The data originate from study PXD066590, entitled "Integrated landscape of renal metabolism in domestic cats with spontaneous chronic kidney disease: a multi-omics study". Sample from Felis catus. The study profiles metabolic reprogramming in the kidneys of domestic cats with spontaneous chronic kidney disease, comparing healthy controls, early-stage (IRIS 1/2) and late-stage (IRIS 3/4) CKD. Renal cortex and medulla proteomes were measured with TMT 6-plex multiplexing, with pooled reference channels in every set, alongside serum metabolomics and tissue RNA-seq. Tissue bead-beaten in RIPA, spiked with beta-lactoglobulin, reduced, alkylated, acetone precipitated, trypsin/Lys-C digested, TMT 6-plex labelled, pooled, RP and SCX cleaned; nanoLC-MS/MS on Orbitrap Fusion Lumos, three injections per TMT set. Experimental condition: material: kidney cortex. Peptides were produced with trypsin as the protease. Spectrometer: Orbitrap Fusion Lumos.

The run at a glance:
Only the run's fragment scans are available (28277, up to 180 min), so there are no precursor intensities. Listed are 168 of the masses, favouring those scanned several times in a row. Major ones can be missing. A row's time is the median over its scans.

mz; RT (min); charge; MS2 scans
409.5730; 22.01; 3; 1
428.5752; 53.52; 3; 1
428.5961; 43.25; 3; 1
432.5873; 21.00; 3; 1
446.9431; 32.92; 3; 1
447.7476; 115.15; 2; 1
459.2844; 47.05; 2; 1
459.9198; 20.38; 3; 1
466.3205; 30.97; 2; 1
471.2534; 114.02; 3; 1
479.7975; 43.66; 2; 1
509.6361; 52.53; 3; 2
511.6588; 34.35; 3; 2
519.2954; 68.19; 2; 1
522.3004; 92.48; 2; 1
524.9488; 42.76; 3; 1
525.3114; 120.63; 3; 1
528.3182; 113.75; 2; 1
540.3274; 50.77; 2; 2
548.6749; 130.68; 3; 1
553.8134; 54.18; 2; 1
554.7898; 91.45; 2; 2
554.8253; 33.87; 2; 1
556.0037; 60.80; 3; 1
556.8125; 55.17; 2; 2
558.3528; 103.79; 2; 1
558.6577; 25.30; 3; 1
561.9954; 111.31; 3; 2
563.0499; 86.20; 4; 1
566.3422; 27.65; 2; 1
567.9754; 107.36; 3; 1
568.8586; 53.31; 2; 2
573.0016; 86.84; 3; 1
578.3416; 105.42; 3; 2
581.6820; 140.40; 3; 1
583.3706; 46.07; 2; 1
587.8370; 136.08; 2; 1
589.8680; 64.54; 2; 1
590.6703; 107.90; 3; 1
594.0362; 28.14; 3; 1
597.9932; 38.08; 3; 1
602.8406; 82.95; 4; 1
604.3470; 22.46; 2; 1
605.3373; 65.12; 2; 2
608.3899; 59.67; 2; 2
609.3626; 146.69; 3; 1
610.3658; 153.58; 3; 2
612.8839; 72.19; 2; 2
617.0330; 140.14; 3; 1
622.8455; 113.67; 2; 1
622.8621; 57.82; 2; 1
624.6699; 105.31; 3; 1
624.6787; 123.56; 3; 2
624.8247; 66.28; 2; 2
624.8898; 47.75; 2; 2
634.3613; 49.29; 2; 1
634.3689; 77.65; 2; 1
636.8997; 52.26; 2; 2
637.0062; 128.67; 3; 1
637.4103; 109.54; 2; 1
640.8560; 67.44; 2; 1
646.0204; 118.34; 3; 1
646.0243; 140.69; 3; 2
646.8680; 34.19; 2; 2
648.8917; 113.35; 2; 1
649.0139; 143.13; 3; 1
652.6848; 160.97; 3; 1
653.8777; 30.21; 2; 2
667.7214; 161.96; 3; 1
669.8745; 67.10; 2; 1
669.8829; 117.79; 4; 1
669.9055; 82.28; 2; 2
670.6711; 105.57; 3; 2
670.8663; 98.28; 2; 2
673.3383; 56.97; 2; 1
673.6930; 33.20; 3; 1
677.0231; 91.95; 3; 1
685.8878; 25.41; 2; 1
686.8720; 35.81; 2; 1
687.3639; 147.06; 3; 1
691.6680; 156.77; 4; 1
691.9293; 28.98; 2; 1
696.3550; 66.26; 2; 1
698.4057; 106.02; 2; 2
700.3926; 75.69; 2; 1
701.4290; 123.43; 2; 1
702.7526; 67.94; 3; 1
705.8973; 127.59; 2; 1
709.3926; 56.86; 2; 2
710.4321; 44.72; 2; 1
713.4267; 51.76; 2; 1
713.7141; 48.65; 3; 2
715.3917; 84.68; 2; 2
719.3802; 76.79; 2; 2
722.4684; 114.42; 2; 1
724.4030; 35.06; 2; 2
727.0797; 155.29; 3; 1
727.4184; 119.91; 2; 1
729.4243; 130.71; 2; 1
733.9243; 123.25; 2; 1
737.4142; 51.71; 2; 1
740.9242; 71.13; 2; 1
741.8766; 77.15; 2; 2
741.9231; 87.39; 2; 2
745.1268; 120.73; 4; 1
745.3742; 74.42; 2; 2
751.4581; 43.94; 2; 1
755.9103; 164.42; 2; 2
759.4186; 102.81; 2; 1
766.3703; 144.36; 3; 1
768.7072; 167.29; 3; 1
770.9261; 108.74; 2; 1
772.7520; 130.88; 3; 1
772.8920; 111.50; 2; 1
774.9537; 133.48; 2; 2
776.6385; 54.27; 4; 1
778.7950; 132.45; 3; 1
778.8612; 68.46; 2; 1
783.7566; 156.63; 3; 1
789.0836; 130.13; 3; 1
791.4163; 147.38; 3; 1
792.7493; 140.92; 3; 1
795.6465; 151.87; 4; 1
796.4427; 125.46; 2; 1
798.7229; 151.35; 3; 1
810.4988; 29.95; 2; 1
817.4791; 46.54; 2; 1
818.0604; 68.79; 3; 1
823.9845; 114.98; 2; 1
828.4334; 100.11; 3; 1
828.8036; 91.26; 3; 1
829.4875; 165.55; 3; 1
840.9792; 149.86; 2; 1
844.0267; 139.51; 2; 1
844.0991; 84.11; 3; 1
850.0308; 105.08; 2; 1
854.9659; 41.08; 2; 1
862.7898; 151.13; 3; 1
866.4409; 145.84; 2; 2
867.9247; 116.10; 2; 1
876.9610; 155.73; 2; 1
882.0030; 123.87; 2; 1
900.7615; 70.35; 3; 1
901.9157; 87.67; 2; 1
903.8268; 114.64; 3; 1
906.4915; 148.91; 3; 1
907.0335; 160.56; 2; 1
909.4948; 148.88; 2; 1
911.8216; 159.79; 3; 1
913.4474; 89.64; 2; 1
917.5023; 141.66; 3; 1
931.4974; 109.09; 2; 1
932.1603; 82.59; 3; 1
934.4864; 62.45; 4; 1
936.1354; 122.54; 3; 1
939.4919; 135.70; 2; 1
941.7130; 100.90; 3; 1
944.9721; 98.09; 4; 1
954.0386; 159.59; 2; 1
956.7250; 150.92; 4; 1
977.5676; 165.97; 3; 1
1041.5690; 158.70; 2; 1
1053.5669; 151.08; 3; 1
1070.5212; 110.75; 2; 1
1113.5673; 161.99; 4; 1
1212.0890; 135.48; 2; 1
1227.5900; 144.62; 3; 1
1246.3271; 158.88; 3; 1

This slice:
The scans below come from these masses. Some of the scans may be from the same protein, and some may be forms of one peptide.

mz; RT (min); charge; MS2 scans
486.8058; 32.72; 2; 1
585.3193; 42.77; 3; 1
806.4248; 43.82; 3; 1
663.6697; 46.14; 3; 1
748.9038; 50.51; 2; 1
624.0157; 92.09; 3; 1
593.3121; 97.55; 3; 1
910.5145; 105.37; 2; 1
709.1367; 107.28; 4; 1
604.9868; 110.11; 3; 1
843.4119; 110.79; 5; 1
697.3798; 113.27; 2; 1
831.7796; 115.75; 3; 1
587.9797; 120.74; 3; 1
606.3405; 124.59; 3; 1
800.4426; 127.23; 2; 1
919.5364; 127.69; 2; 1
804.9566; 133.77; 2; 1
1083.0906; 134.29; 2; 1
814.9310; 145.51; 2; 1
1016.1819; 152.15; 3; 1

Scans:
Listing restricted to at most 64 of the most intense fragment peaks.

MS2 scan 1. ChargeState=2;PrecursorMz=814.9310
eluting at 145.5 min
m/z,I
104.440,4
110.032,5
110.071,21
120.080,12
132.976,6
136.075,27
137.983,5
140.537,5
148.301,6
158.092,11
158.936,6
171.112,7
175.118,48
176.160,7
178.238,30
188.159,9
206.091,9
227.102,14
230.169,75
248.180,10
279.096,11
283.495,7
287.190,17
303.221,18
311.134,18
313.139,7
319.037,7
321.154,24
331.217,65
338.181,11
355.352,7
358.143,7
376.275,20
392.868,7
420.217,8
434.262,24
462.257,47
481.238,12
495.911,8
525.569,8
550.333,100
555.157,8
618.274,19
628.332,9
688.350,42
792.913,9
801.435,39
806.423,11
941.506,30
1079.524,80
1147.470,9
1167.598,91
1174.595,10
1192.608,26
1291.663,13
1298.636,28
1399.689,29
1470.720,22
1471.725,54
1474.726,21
First choice: [TMT6plex]-TMPELYDLVYR [high, 99%]
Protein: Alpha-L-fucosidase (FUCA1, A0ABI8ANH3)
Assigned peaks: 175.118 (y1); 338.181 (y2); 550.333 (y4); 941.506 (y7); 1167.598 (y9); 1298.636 (y10); 331.217 (b1); 462.257 (b2); 688.350 (b4); 801.435 (b5); 1079.524 (b7); 1192.608 (b8); 158.092 (y1-NH3); 321.154 (y2-NH3); 1174.595 (b8-H2O); 303.221 (a1); 434.262 (a2); 806.423 (precursor-NH3++); 227.102 (int(PE)); 279.096 (int(YD)); 358.143 (int(MPE)); 618.274 (int(PELYD)); 136.075 (immonium Y); 230.169 (intact tag)

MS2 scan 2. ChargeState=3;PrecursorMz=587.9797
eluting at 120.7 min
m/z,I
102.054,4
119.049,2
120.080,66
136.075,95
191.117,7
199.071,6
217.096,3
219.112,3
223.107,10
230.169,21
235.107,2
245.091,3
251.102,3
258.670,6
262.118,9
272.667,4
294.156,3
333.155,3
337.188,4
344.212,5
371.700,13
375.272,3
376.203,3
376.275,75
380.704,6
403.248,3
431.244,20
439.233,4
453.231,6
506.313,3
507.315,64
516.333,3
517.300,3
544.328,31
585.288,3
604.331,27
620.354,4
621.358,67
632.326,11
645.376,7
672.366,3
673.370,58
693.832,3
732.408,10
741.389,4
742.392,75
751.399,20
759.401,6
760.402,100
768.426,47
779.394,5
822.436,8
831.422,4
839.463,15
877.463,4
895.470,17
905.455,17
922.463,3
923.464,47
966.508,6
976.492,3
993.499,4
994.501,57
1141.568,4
First choice: [TMT6plex]-NSLESYAFNMK[TMT6plex] [high, 99%]
Protein: Heat shock protein family A (Hsp70) member 8 (HSPA8, A0ABI7YYV4)
Assigned peaks: 376.275 (y1); 507.315 (y2); 621.358 (y3); 768.426 (y4); 839.463 (y5); 344.212 (b1); 431.244 (b2); 544.328 (b3); 673.370 (b4); 760.402 (b5); 923.464 (b6); 994.501 (b7); 1141.568 (b8); 604.331 (y3-NH3); 751.399 (y4-NH3); 376.203 (y4-NH3++); 822.436 (y5-NH3); 742.392 (b5-H2O); 905.455 (b6-H2O); 976.492 (b7-H2O); 403.248 (a2); 516.333 (a3); 645.376 (a4); 732.408 (a5); 895.470 (a6); 966.508 (a7); 191.117 (int(AF-CO)); 219.112 (int(AF)); 223.107 (int(SY-CO)); 235.107 (int(YA)); 251.102 (int(SY)); 262.118 (int(FN)); 333.155 (int(AFN)); 102.054 (immonium E); 120.080 (immonium F); 136.075 (immonium Y); 230.169 (intact tag)

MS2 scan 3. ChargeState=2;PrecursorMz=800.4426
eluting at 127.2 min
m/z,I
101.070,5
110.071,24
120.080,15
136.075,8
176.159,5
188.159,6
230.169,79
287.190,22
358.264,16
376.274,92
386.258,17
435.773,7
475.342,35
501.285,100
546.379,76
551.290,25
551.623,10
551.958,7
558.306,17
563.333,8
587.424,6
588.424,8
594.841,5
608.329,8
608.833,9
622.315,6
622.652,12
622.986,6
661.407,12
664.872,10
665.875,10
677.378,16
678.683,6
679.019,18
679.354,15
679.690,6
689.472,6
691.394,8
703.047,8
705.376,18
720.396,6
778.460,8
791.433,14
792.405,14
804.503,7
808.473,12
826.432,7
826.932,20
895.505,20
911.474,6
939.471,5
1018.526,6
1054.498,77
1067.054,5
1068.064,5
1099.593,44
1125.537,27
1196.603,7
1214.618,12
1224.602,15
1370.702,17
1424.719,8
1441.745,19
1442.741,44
First choice: [TMT6plex]-GVDGFSFDAVK[TMT6plex] [high, 99%]
Protein: Glycosyl hydrolase family 13 catalytic domain-containing protein (SLC3A1, A0ABI7XXP2)
Assigned peaks: 376.274 (y1); 475.342 (y2); 546.379 (y3); 661.407 (y4); 808.473 (y5); 895.505 (y6); 1099.593 (y8); 1214.618 (y9); 287.190 (b1); 386.258 (b2); 501.285 (b3); 558.306 (b4); 705.376 (b5); 792.405 (b6); 939.471 (b7); 1054.498 (b8); 1125.537 (b9); 1224.602 (b10); 1196.603 (y9-H2O); 358.264 (a2); 677.378 (a5); 911.474 (a7); 791.433 (precursor-H2O++); 120.080 (immonium F); 230.169 (intact tag)

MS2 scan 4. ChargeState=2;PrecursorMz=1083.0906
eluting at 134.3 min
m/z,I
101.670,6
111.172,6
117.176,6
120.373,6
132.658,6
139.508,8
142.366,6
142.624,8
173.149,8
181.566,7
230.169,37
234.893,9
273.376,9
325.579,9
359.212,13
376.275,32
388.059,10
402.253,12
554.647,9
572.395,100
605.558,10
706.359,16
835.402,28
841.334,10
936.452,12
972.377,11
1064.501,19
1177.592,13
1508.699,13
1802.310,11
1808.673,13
First choice: [TMT6plex]-EAFEETQLTSLDPVK[TMT6plex] [high, 99%]
Protein: pyridoxal 5'-phosphate synthase (PNPO, A0ABI8AJ43)
Assigned peaks: 376.275 (y1); 572.395 (y3); 359.212 (b1); 706.359 (b4); 835.402 (b5); 936.452 (b6); 1064.501 (b7); 1177.592 (b8); 402.253 (a2); 230.169 (intact tag)

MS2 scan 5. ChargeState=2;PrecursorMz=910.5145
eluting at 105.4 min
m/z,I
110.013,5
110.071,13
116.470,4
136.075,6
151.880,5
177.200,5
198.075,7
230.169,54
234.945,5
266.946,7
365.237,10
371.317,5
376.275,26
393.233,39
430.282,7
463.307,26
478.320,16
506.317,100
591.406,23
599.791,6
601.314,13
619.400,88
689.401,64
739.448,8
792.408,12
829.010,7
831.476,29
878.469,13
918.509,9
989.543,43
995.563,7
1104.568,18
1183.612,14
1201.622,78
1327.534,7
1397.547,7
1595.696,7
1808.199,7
First choice: [TMT6plex]-YLIPN[Deamidated]ATQPESK[TMT6plex] [high, 99%]
Protein: 14-3-3 domain-containing protein (YWHAB, A0ABI7YDN1)
Assigned peaks: 376.275 (y1); 463.307 (y2); 689.401 (y4); 918.509 (y6); 989.543 (y7); 1104.568 (y8); 1201.622 (y9); 601.314 (y9++); 393.233 (b1); 506.317 (b2); 619.400 (b3); 831.476 (b5); 1183.612 (y9-H2O); 365.237 (a1); 478.320 (a2); 591.406 (a3); 136.075 (immonium Y); 230.169 (intact tag)

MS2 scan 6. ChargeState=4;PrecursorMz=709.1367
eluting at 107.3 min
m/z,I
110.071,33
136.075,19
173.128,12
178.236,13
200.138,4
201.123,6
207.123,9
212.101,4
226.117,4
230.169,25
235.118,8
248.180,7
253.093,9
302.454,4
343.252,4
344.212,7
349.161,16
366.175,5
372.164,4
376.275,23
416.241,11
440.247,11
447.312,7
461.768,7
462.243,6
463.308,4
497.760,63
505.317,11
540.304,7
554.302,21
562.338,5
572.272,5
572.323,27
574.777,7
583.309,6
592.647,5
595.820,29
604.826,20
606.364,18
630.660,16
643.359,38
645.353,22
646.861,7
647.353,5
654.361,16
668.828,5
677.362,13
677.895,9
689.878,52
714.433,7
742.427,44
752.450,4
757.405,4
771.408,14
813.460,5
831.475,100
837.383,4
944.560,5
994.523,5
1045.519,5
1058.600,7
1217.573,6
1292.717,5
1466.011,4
First choice: [TMT6plex]-NLDAVHDITVAYPHNIPQTEK[TMT6plex] [high, 99%]
Protein: Lysocardiolipin acyltransferase 1 (LCLAT1, A0ABI7XCF3)
Assigned peaks: 376.275 (y1); 505.317 (y2); 606.364 (y3); 831.475 (y5); 416.241 (y5++); 944.560 (y6); 1058.600 (y7); 1292.717 (y9); 646.861 (y9++); 344.212 (b1); 572.323 (b3); 643.359 (b4); 742.427 (b5); 440.247 (b6++); 497.760 (b7++); 554.302 (b8++); 604.826 (b9++); 654.361 (b10++); 689.878 (b11++); 771.408 (b12++); 592.647 (b14+++); 630.660 (b15+++); 595.820 (b9-H2O++); 645.353 (b10-H2O++); 714.433 (a5); 173.128 (int(TV-CO)); 201.123 (int(TV)); 207.123 (int(PH-CO)); 226.117 (int(PQ)); 235.118 (int(PH)); 253.093 (int(HD)); 349.161 (int(PHN)); 366.175 (int(HDI)); 462.243 (int(PHNI)); 110.071 (immonium H); 136.075 (immonium Y); 230.169 (intact tag)

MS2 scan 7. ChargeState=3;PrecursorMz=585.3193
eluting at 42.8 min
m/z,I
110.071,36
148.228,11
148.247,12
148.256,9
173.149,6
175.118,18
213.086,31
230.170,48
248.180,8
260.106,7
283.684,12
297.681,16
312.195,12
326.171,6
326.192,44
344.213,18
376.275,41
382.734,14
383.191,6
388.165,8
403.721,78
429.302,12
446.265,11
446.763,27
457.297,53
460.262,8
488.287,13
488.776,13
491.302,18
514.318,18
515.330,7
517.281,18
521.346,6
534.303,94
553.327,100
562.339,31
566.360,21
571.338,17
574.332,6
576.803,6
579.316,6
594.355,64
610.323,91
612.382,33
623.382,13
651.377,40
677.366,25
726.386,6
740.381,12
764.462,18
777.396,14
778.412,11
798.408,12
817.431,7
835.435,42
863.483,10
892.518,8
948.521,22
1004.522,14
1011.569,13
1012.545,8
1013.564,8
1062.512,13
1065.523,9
First choice: [TMT6plex]-NLHPDLGTDADK[TMT6plex] [high, 99%]
Protein: L-lactate dehydrogenase (LDHA, A0ABI7YCM0)
Assigned peaks: 376.275 (y1); 491.302 (y2); 562.339 (y3); 677.366 (y4); 778.412 (y5); 835.435 (y6); 948.521 (y7); 344.213 (b1); 457.297 (b2); 594.355 (b3); 297.681 (b3++); 403.721 (b5++); 460.262 (b6++); 488.776 (b7++); 817.431 (y6-H2O); 429.302 (a2); 566.360 (a3); 579.316 (precursor-H2O+++); 326.171 (int(PDL)); 383.191 (int(PDLG)); 110.071 (immonium H); 230.170 (intact tag)

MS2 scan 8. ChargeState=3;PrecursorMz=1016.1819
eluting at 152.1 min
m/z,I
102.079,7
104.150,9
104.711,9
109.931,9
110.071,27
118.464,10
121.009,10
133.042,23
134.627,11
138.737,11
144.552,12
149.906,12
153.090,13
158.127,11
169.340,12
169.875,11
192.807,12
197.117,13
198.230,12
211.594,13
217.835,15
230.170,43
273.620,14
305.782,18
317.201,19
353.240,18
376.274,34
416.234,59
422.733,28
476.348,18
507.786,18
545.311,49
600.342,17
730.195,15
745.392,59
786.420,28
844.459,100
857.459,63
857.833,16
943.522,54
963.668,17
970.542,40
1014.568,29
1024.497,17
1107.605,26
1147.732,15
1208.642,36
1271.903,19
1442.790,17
First choice: [TMT6plex]-SIDAEVVAC[Carbamidomethyl]SVDSQFTHLAWINTPR selected as M+1 [high, 99%]
Protein: thioredoxin-dependent peroxiredoxin (PRDX4, A0ABI7W0Z5)
Assigned peaks: 600.342 (y5); 786.420 (y6); 857.459 (y7); 970.542 (y8); 1107.605 (y9); 1208.642 (y10); 317.201 (b1); 545.311 (b3); 745.392 (b5); 844.459 (b6); 943.522 (b7); 1014.568 (b8); 110.071 (immonium H); 133.042 (immonium C(cam)); 230.170 (intact tag)

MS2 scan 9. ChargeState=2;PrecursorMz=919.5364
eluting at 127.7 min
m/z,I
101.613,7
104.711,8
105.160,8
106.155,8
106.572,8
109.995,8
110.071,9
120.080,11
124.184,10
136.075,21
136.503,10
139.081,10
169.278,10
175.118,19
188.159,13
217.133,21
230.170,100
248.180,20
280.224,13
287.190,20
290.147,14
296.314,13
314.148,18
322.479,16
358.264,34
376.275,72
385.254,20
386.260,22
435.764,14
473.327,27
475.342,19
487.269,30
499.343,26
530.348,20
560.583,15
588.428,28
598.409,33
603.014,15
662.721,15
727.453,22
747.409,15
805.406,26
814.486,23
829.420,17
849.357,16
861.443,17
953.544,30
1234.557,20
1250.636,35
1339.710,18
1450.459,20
First choice: [TMT6plex]-GVIVESAYSDIVK[TMT6plex] [high, 99%]
Protein: Serine/threonine-protein phosphatase 2A 56 kDa regulatory subunit (PPP2R5A, A0ABI7W6Y6)
Assigned peaks: 376.275 (y1); 475.342 (y2); 588.428 (y3); 953.544 (y6); 1339.710 (y10); 287.190 (b1); 386.260 (b2); 499.343 (b3); 598.409 (b4); 727.453 (b5); 814.486 (b6); 1250.636 (b10); 358.264 (a2); 136.075 (immonium Y); 230.170 (intact tag)

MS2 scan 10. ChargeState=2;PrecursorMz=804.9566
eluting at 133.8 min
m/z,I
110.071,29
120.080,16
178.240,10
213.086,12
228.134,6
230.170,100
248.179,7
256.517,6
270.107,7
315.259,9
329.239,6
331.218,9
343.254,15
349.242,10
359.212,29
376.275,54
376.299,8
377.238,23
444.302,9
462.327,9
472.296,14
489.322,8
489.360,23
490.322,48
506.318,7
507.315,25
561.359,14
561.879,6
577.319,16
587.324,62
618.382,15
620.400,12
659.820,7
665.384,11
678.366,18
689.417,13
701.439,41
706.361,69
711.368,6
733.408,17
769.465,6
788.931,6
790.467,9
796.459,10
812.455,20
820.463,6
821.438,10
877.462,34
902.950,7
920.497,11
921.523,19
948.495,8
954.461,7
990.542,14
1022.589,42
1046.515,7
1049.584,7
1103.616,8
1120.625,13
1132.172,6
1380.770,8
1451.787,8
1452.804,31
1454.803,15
First choice: [TMT6plex]-EIDPIFGTMK[TMT6plex] [high, 99%]
Protein: Glycosyl hydrolase family 13 catalytic domain-containing protein (SLC3A1, A0ABI7XXP2)
Assigned peaks: 376.275 (y1); 507.315 (y2); 665.384 (y4); 812.455 (y5); 1022.589 (y7); 359.212 (b1); 472.296 (b2); 587.324 (b3); 331.218 (a1); 444.302 (a2); 120.080 (immonium F); 230.170 (intact tag)
Probably mixed in: [TMT6plex]-LFQDSGAPDGTLNIIHGQHEAVNFIC[Carbamidomethyl]DHPDIK[TMT6plex], charge 5, m/z 804.21; its peaks: 489.360 (y2); 490.322 (b2); 618.382 (b3); 701.439 (y4); 733.408 (b4); 877.462 (b6); 948.495 (b7)

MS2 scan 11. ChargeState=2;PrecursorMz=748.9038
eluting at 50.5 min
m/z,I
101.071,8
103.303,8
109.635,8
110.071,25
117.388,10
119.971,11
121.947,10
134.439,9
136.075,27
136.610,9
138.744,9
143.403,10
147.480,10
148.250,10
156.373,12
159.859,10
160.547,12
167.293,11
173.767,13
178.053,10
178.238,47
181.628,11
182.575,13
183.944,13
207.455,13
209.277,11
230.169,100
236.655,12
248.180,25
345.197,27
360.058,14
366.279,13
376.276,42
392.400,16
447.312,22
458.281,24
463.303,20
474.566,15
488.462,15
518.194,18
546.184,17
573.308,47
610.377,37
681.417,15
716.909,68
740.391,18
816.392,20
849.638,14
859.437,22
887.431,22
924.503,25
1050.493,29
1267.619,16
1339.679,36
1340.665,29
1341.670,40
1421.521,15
First choice: [TMT6plex]-DIDENAYAK[TMT6plex] [high, 99%]
Protein: 26S proteasome non-ATPase regulatory subunit 2 (PSMD2, A0ABI7YN53)
Assigned peaks: 376.276 (y1); 447.312 (y2); 610.377 (y3); 681.417 (y4); 924.503 (y6); 345.197 (b1); 458.281 (b2); 573.308 (b3); 816.392 (b5); 887.431 (b6); 1050.493 (b7); 859.437 (a6); 740.391 (precursor-NH3++); 136.075 (immonium Y); 230.169 (intact tag)

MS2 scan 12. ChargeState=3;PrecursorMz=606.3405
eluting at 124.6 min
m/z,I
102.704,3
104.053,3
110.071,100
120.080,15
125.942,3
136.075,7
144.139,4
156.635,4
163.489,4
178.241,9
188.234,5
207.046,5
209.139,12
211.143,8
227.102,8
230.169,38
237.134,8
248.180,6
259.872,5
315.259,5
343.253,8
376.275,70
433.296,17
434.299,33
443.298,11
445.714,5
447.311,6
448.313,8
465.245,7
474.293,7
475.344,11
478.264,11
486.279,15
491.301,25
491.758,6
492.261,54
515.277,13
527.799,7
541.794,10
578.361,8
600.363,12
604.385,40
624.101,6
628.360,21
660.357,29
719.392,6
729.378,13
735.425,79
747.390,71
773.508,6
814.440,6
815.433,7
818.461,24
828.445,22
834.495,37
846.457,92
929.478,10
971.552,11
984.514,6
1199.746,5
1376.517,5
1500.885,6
First choice: unidentified

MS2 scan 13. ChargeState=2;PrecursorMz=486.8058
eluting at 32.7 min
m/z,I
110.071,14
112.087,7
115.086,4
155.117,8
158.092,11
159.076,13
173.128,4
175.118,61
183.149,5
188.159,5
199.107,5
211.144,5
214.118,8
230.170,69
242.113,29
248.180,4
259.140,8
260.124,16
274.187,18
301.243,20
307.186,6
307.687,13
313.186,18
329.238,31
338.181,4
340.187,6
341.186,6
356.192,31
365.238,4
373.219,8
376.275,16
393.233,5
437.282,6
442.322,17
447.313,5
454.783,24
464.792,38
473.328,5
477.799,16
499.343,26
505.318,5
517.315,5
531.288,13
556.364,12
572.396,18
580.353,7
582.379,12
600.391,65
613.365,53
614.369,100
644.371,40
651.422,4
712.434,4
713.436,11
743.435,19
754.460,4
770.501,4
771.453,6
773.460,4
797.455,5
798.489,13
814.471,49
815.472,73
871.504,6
First choice: [TMT6plex]-VLGTPTR [high, 98%]
Protein: [tau protein] kinase (GSK3A, A0ABI7ZR49)
Assigned peaks: 175.118 (y1); 373.219 (y3); 531.288 (y5); 644.371 (y6); 329.238 (b1); 442.322 (b2); 499.343 (b3); 600.391 (b4); 798.489 (b6); 158.092 (y1-NH3); 259.140 (y2-NH3); 356.192 (y3-NH3); 582.379 (b4-H2O); 301.243 (a1); 572.396 (a4); 770.501 (a6); 477.799 (precursor-H2O++); 112.087 (immonium R-NH3); 230.170 (intact tag)

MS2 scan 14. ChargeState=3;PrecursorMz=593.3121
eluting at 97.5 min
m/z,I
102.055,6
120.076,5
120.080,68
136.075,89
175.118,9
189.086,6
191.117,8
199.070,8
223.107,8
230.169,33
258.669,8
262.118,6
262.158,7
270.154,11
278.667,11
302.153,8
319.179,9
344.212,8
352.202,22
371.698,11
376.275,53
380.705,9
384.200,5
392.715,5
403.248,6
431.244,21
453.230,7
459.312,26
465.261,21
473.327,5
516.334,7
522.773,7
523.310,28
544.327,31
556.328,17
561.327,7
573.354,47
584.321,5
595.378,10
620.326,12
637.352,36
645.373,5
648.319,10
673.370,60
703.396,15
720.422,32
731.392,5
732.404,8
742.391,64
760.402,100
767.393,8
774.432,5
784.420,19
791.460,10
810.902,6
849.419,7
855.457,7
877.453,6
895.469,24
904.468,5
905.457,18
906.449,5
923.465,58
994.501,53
Against scan 2, the neutral mass is about 16.00 Da heavier. The peaks in common include scan 2's b1, b2, b3, b4, b5, b6, b7 and y1. Moved by the same mass: scan 2's y2 to 523.310, y3 to 637.352, y4 to 784.420, y5 to 855.457.
First choice: [TMT6plex]-NSLESYAFNM[Oxidation]K[TMT6plex] [high, 99%]
Protein: Heat shock protein family A (Hsp70) member 8 (HSPA8, A0ABI7YYV4)
Assigned peaks: 376.275 (y1); 523.310 (y2); 262.158 (y2++); 637.352 (y3); 319.179 (y3++); 784.420 (y4); 392.715 (y4++); 855.457 (y5); 344.212 (b1); 431.244 (b2); 544.327 (b3); 673.370 (b4); 760.402 (b5); 923.465 (b6); 994.501 (b7); 459.312 (y2-CH4SO); 573.354 (y3-CH4SO); 620.326 (y3-NH3); 720.422 (y4-CH4SO); 767.393 (y4-NH3); 384.200 (y4-NH3++); 791.460 (y5-CH4SO); 742.391 (b5-H2O); 905.457 (b6-H2O); 403.248 (a2); 516.334 (a3); 645.373 (a4); 732.404 (a5); 895.469 (a6); 262.118 (int(FN)); 102.055 (immonium E); 120.080 (immonium F); 136.075 (immonium Y); 230.169 (intact tag)

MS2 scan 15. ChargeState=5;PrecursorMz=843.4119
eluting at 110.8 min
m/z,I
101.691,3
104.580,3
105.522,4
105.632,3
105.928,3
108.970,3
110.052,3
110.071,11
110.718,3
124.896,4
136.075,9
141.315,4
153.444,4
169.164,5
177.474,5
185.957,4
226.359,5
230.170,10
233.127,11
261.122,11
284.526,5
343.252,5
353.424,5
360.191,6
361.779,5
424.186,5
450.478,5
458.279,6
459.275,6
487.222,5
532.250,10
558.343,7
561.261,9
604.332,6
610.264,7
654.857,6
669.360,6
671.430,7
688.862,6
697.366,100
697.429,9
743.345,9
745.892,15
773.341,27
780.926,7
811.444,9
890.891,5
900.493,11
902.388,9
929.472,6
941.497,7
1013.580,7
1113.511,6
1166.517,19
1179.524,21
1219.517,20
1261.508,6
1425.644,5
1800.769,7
First choice: [TMT6plex]-SAAVINDLHGEGPPPPVPPAEHPNPC[Carbamidomethyl]LPGYEPDEQER selected as M+1 [fairly high, 90%]
Protein: EGF-like domain-containing protein (EFEMP2, A0ABI7ZMI9)
Assigned peaks: 561.261 (y4); 773.341 (y6); 902.388 (y7); 1219.517 (y10); 610.264 (y10++); 1800.769 (y15); 1166.517 (y20++); 459.275 (b3); 558.343 (b4); 671.430 (b5); 900.493 (b7); 1013.580 (b8); 604.332 (b10++); 697.366 (b12++); 745.892 (b13++); 532.250 (int(PPAEH)); 110.071 (immonium H); 136.075 (immonium Y); 230.170 (intact tag)

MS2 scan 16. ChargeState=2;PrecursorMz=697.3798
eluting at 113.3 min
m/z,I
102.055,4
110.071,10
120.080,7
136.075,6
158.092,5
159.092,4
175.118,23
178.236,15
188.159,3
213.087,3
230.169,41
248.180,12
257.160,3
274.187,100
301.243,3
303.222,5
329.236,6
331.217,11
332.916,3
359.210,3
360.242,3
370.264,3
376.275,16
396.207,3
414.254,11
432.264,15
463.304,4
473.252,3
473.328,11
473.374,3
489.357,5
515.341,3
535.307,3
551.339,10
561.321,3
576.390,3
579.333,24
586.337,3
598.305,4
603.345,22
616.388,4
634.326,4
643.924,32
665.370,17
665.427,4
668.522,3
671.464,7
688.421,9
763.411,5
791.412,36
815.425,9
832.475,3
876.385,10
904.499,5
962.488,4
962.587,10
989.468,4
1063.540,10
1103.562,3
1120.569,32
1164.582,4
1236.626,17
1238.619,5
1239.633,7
First choice: [TMT6plex]-TTFPDLTDVR [high, 99%]
Protein: Complement C2 (C2, A0ABI7YSI3)
Assigned peaks: 175.118 (y1); 274.187 (y2); 603.345 (y5); 815.425 (y7); 962.488 (y8); 1063.540 (y9); 331.217 (b1); 432.264 (b2); 579.333 (b3); 791.412 (b5); 904.499 (b6); 1120.569 (b8); 158.092 (y1-NH3); 257.160 (y2-NH3); 414.254 (b2-H2O); 561.321 (b3-H2O); 303.222 (a1); 551.339 (a3); 213.087 (int(PD)); 120.080 (immonium F); 230.169 (intact tag)

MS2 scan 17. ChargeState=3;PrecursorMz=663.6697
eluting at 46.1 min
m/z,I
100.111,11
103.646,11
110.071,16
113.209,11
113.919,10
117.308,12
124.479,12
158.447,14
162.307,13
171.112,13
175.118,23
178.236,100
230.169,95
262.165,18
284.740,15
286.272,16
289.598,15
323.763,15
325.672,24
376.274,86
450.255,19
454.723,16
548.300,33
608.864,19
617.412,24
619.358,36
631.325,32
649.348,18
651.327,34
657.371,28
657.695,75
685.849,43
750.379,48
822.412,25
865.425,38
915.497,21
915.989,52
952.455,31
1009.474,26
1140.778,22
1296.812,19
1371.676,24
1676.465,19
First choice: [TMT6plex]-GYGGSVDSGPTYNEK[TMT6plex] [high, 99%]
Protein: ADAM metallopeptidase domain 9 (ADAM9, A0ABI7ZAD1)
Assigned peaks: 376.274 (y1); 619.358 (y3); 450.255 (b2); 651.327 (b5); 865.425 (b7); 952.455 (b8); 1009.474 (b9); 230.169 (intact tag)

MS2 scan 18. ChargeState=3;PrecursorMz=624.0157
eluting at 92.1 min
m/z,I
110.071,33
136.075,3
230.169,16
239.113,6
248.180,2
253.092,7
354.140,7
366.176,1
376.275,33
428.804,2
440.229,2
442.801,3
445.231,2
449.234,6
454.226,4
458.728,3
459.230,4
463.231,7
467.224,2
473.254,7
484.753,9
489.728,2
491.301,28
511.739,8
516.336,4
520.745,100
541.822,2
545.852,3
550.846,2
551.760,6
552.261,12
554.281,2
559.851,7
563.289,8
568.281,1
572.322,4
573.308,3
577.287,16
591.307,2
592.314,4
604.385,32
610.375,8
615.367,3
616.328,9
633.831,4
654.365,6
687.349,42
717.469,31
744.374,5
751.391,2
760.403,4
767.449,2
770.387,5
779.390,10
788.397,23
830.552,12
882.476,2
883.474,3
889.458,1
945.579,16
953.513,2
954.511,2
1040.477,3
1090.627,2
First choice: [TMT6plex]-GGEVDTHDILLDK[TMT6plex] [high, 99%]
Protein: Glycosyl hydrolase family 13 catalytic domain-containing protein (SLC3A1, A0ABI7XXP2)
Assigned peaks: 376.275 (y1); 491.301 (y2); 604.385 (y3); 717.469 (y4); 830.552 (y5); 945.579 (y6); 541.822 (y7++); 473.254 (b3); 572.322 (b4); 687.349 (b5); 788.397 (b6); 463.231 (b7++); 1040.477 (b8); 520.745 (b8++); 577.287 (b9++); 633.831 (b10++); 770.387 (b6-H2O); 454.226 (b7-H2O++); 511.739 (b8-H2O++); 568.281 (b9-H2O++); 760.403 (a6); 239.113 (int(TH)); 253.092 (int(HD)); 354.140 (int(DTH)); 366.176 (int(HDI)); 467.224 (int(THDI)); 110.071 (immonium H); 230.169 (intact tag)
Probably mixed in: [TMT6plex]-WAEYHADIYDK[TMT6plex], charge 3, m/z 623.66; its peaks: 616.328 (b3); 654.365 (y3); 767.449 (y4); 779.390 (b4); 882.476 (y5); 953.513 (y6)

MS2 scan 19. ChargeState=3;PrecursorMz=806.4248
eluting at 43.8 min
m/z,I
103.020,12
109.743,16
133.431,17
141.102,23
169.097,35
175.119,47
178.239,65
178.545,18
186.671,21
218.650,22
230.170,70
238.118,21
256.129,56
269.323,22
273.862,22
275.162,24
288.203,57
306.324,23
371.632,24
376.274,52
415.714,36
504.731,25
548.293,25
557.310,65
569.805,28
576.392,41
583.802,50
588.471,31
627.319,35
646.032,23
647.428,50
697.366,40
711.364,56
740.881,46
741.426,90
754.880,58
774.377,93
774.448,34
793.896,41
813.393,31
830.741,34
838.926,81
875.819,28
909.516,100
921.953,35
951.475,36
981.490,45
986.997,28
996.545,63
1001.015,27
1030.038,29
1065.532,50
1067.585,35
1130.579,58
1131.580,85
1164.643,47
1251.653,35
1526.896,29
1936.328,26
First choice: [TMT6plex]-EEGREPAPASPASPAPAGVEIR [high, 99%]
Protein: Amidohydrolase-related domain-containing protein (DPYSL3, A0ABI7Z0G8)
Assigned peaks: 175.119 (y1); 288.203 (y2); 741.426 (y7); 909.516 (y9); 996.545 (y10); 1067.585 (y11); 1164.643 (y12); 1030.038 (y21++); 415.714 (b5++); 583.802 (b9++); 627.319 (b10++); 711.364 (b12++); 754.880 (b13++); 838.926 (b15++); 951.475 (b18++); 1001.015 (b19++); 1065.532 (b20++); 813.393 (b5-NH3); 981.490 (b7-NH3); 141.102 (int(PA-CO)); 169.097 (int(PA)); 238.118 (int(PAS-H2O)); 256.129 (int(PAS)); 230.170 (intact tag)

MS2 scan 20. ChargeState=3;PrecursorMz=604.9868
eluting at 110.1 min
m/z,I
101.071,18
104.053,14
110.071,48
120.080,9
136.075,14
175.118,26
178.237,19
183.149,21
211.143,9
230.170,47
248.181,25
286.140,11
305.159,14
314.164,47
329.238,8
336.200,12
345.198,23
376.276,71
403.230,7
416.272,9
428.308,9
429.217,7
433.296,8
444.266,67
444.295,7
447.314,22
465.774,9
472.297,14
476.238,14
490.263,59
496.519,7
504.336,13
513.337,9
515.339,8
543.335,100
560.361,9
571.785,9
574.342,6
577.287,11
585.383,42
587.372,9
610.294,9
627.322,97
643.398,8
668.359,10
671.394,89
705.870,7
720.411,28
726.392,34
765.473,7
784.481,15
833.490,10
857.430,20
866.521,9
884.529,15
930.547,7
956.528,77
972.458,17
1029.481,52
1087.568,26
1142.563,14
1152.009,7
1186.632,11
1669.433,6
First choice: [TMT6plex]-DVVQLGDMVHSVER [high, 99%]
Protein: Deacetylase sirtuin-type domain-containing protein (SIRT3, A0ABI7W4V8)
Assigned peaks: 175.118 (y1); 403.230 (y3); 490.263 (y4); 627.322 (y5); 314.164 (y5++); 726.392 (y6); 857.430 (y7); 429.217 (y7++); 972.458 (y8); 1029.481 (y9); 1142.563 (y10); 571.785 (y10++); 345.198 (b1); 444.266 (b2); 543.335 (b3); 671.394 (b4); 784.481 (b5); 956.528 (b7); 1087.568 (b8); 1186.632 (b9); 705.870 (b11++); 610.294 (y5-NH3); 305.159 (y5-H2O++); 416.272 (a2); 515.339 (a3); 643.398 (a4); 286.140 (int(LGD)); 101.071 (immonium Q); 104.053 (immonium M); 110.071 (immonium H); 230.170 (intact tag)

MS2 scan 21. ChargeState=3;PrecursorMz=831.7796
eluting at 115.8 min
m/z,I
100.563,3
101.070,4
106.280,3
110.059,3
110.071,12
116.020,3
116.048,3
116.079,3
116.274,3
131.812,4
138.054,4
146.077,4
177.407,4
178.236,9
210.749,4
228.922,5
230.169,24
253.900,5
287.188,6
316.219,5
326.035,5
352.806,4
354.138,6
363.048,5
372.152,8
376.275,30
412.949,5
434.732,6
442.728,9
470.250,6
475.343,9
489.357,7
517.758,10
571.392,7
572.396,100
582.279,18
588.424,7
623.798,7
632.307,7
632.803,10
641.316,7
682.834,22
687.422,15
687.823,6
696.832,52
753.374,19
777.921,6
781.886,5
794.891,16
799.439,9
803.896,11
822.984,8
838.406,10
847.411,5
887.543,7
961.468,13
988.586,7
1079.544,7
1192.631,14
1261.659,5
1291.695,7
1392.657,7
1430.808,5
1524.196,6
Against scan 4, this peptide measures about 328.15 Da heavier. The peaks in common include that scan's y1 and y3. Moved by the same mass: that scan's b7 to 1392.657 (b10 here).
First choice: [TMT6plex]-GDREAFEETQLTSLDPVK[TMT6plex] [high, 99%]
Protein: pyridoxal 5'-phosphate synthase (PNPO, A0ABI8AJ43)
Assigned peaks: 376.275 (y1); 475.343 (y2); 572.396 (y3); 687.422 (y4); 887.543 (y6); 988.586 (y7); 287.188 (b1); 517.758 (b7++); 582.279 (b8++); 632.803 (b9++); 1392.657 (b10); 696.832 (b10++); 753.374 (b11++); 803.896 (b12++); 847.411 (b13++); 961.468 (b15++); 623.798 (b9-H2O++); 687.823 (b10-H2O++); 794.891 (b12-H2O++); 838.406 (b13-H2O++); 101.070 (immonium Q); 230.169 (intact tag)

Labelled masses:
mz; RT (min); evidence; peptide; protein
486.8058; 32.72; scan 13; [TMT6plex]-VLGTPTR; GSK3A
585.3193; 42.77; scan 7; [TMT6plex]-NLHPDLGTDADK[TMT6plex]; LDHA
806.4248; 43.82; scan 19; [TMT6plex]-EEGREPAPASPASPAPAGVEIR; DPYSL3
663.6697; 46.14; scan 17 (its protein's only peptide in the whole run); [TMT6plex]-GYGGSVDSGPTYNEK[TMT6plex]; ADAM9 (rests on one peptide)
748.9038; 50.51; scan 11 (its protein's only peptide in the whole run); [TMT6plex]-DIDENAYAK[TMT6plex]; PSMD2 (rests on one peptide)
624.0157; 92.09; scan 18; [TMT6plex]-GGEVDTHDILLDK[TMT6plex]; SLC3A1
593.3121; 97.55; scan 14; [TMT6plex]-NSLESYAFNM[Oxidation]K[TMT6plex]; HSPA8
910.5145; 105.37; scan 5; [TMT6plex]-YLIPN[Deamidated]ATQPESK[TMT6plex]; YWHAB
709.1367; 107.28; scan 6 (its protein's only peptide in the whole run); [TMT6plex]-NLDAVHDITVAYPHNIPQTEK[TMT6plex]; LCLAT1 (rests on one peptide)
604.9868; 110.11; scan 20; [TMT6plex]-DVVQLGDMVHSVER; SIRT3
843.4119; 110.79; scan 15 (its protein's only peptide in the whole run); [TMT6plex]-SAAVINDLHGEGPPPPVPPAEHPNPC[Carbamidomethyl]LPGYEPDEQER selected as M+1; EFEMP2 (rests on one peptide)
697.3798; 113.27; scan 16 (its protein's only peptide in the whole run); [TMT6plex]-TTFPDLTDVR; Complement C2 (A0ABI7YSI3) (rests on one peptide)
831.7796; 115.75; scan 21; [TMT6plex]-GDREAFEETQLTSLDPVK[TMT6plex]; PNPO
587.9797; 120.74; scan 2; [TMT6plex]-NSLESYAFNMK[TMT6plex]; HSPA8
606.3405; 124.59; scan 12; unknown; -
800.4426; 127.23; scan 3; [TMT6plex]-GVDGFSFDAVK[TMT6plex]; SLC3A1
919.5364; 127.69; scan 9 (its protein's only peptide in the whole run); [TMT6plex]-GVIVESAYSDIVK[TMT6plex]; PPP2R5A (rests on one peptide)
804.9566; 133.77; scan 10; [TMT6plex]-EIDPIFGTMK[TMT6plex]; SLC3A1
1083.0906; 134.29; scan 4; [TMT6plex]-EAFEETQLTSLDPVK[TMT6plex]; PNPO
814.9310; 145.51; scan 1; [TMT6plex]-TMPELYDLVYR; FUCA1
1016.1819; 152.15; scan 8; [TMT6plex]-SIDAEVVAC[Carbamidomethyl]SVDSQFTHLAWINTPR selected as M+1; PRDX4

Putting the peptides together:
- Scans 3, 10 and 18: 3 peptides of Glycosyl hydrolase family 13 catalytic domain-containing protein (SLC3A1, A0ABI7XXP2). These scans cover residues 178-187, 303-313 and 626-638 of its 681 residues.
- Scans 4 and 21: 2 peptides of pyridoxal 5'-phosphate synthase (PNPO, A0ABI8AJ43). These scans cover residues 42-59 of its 260 residues.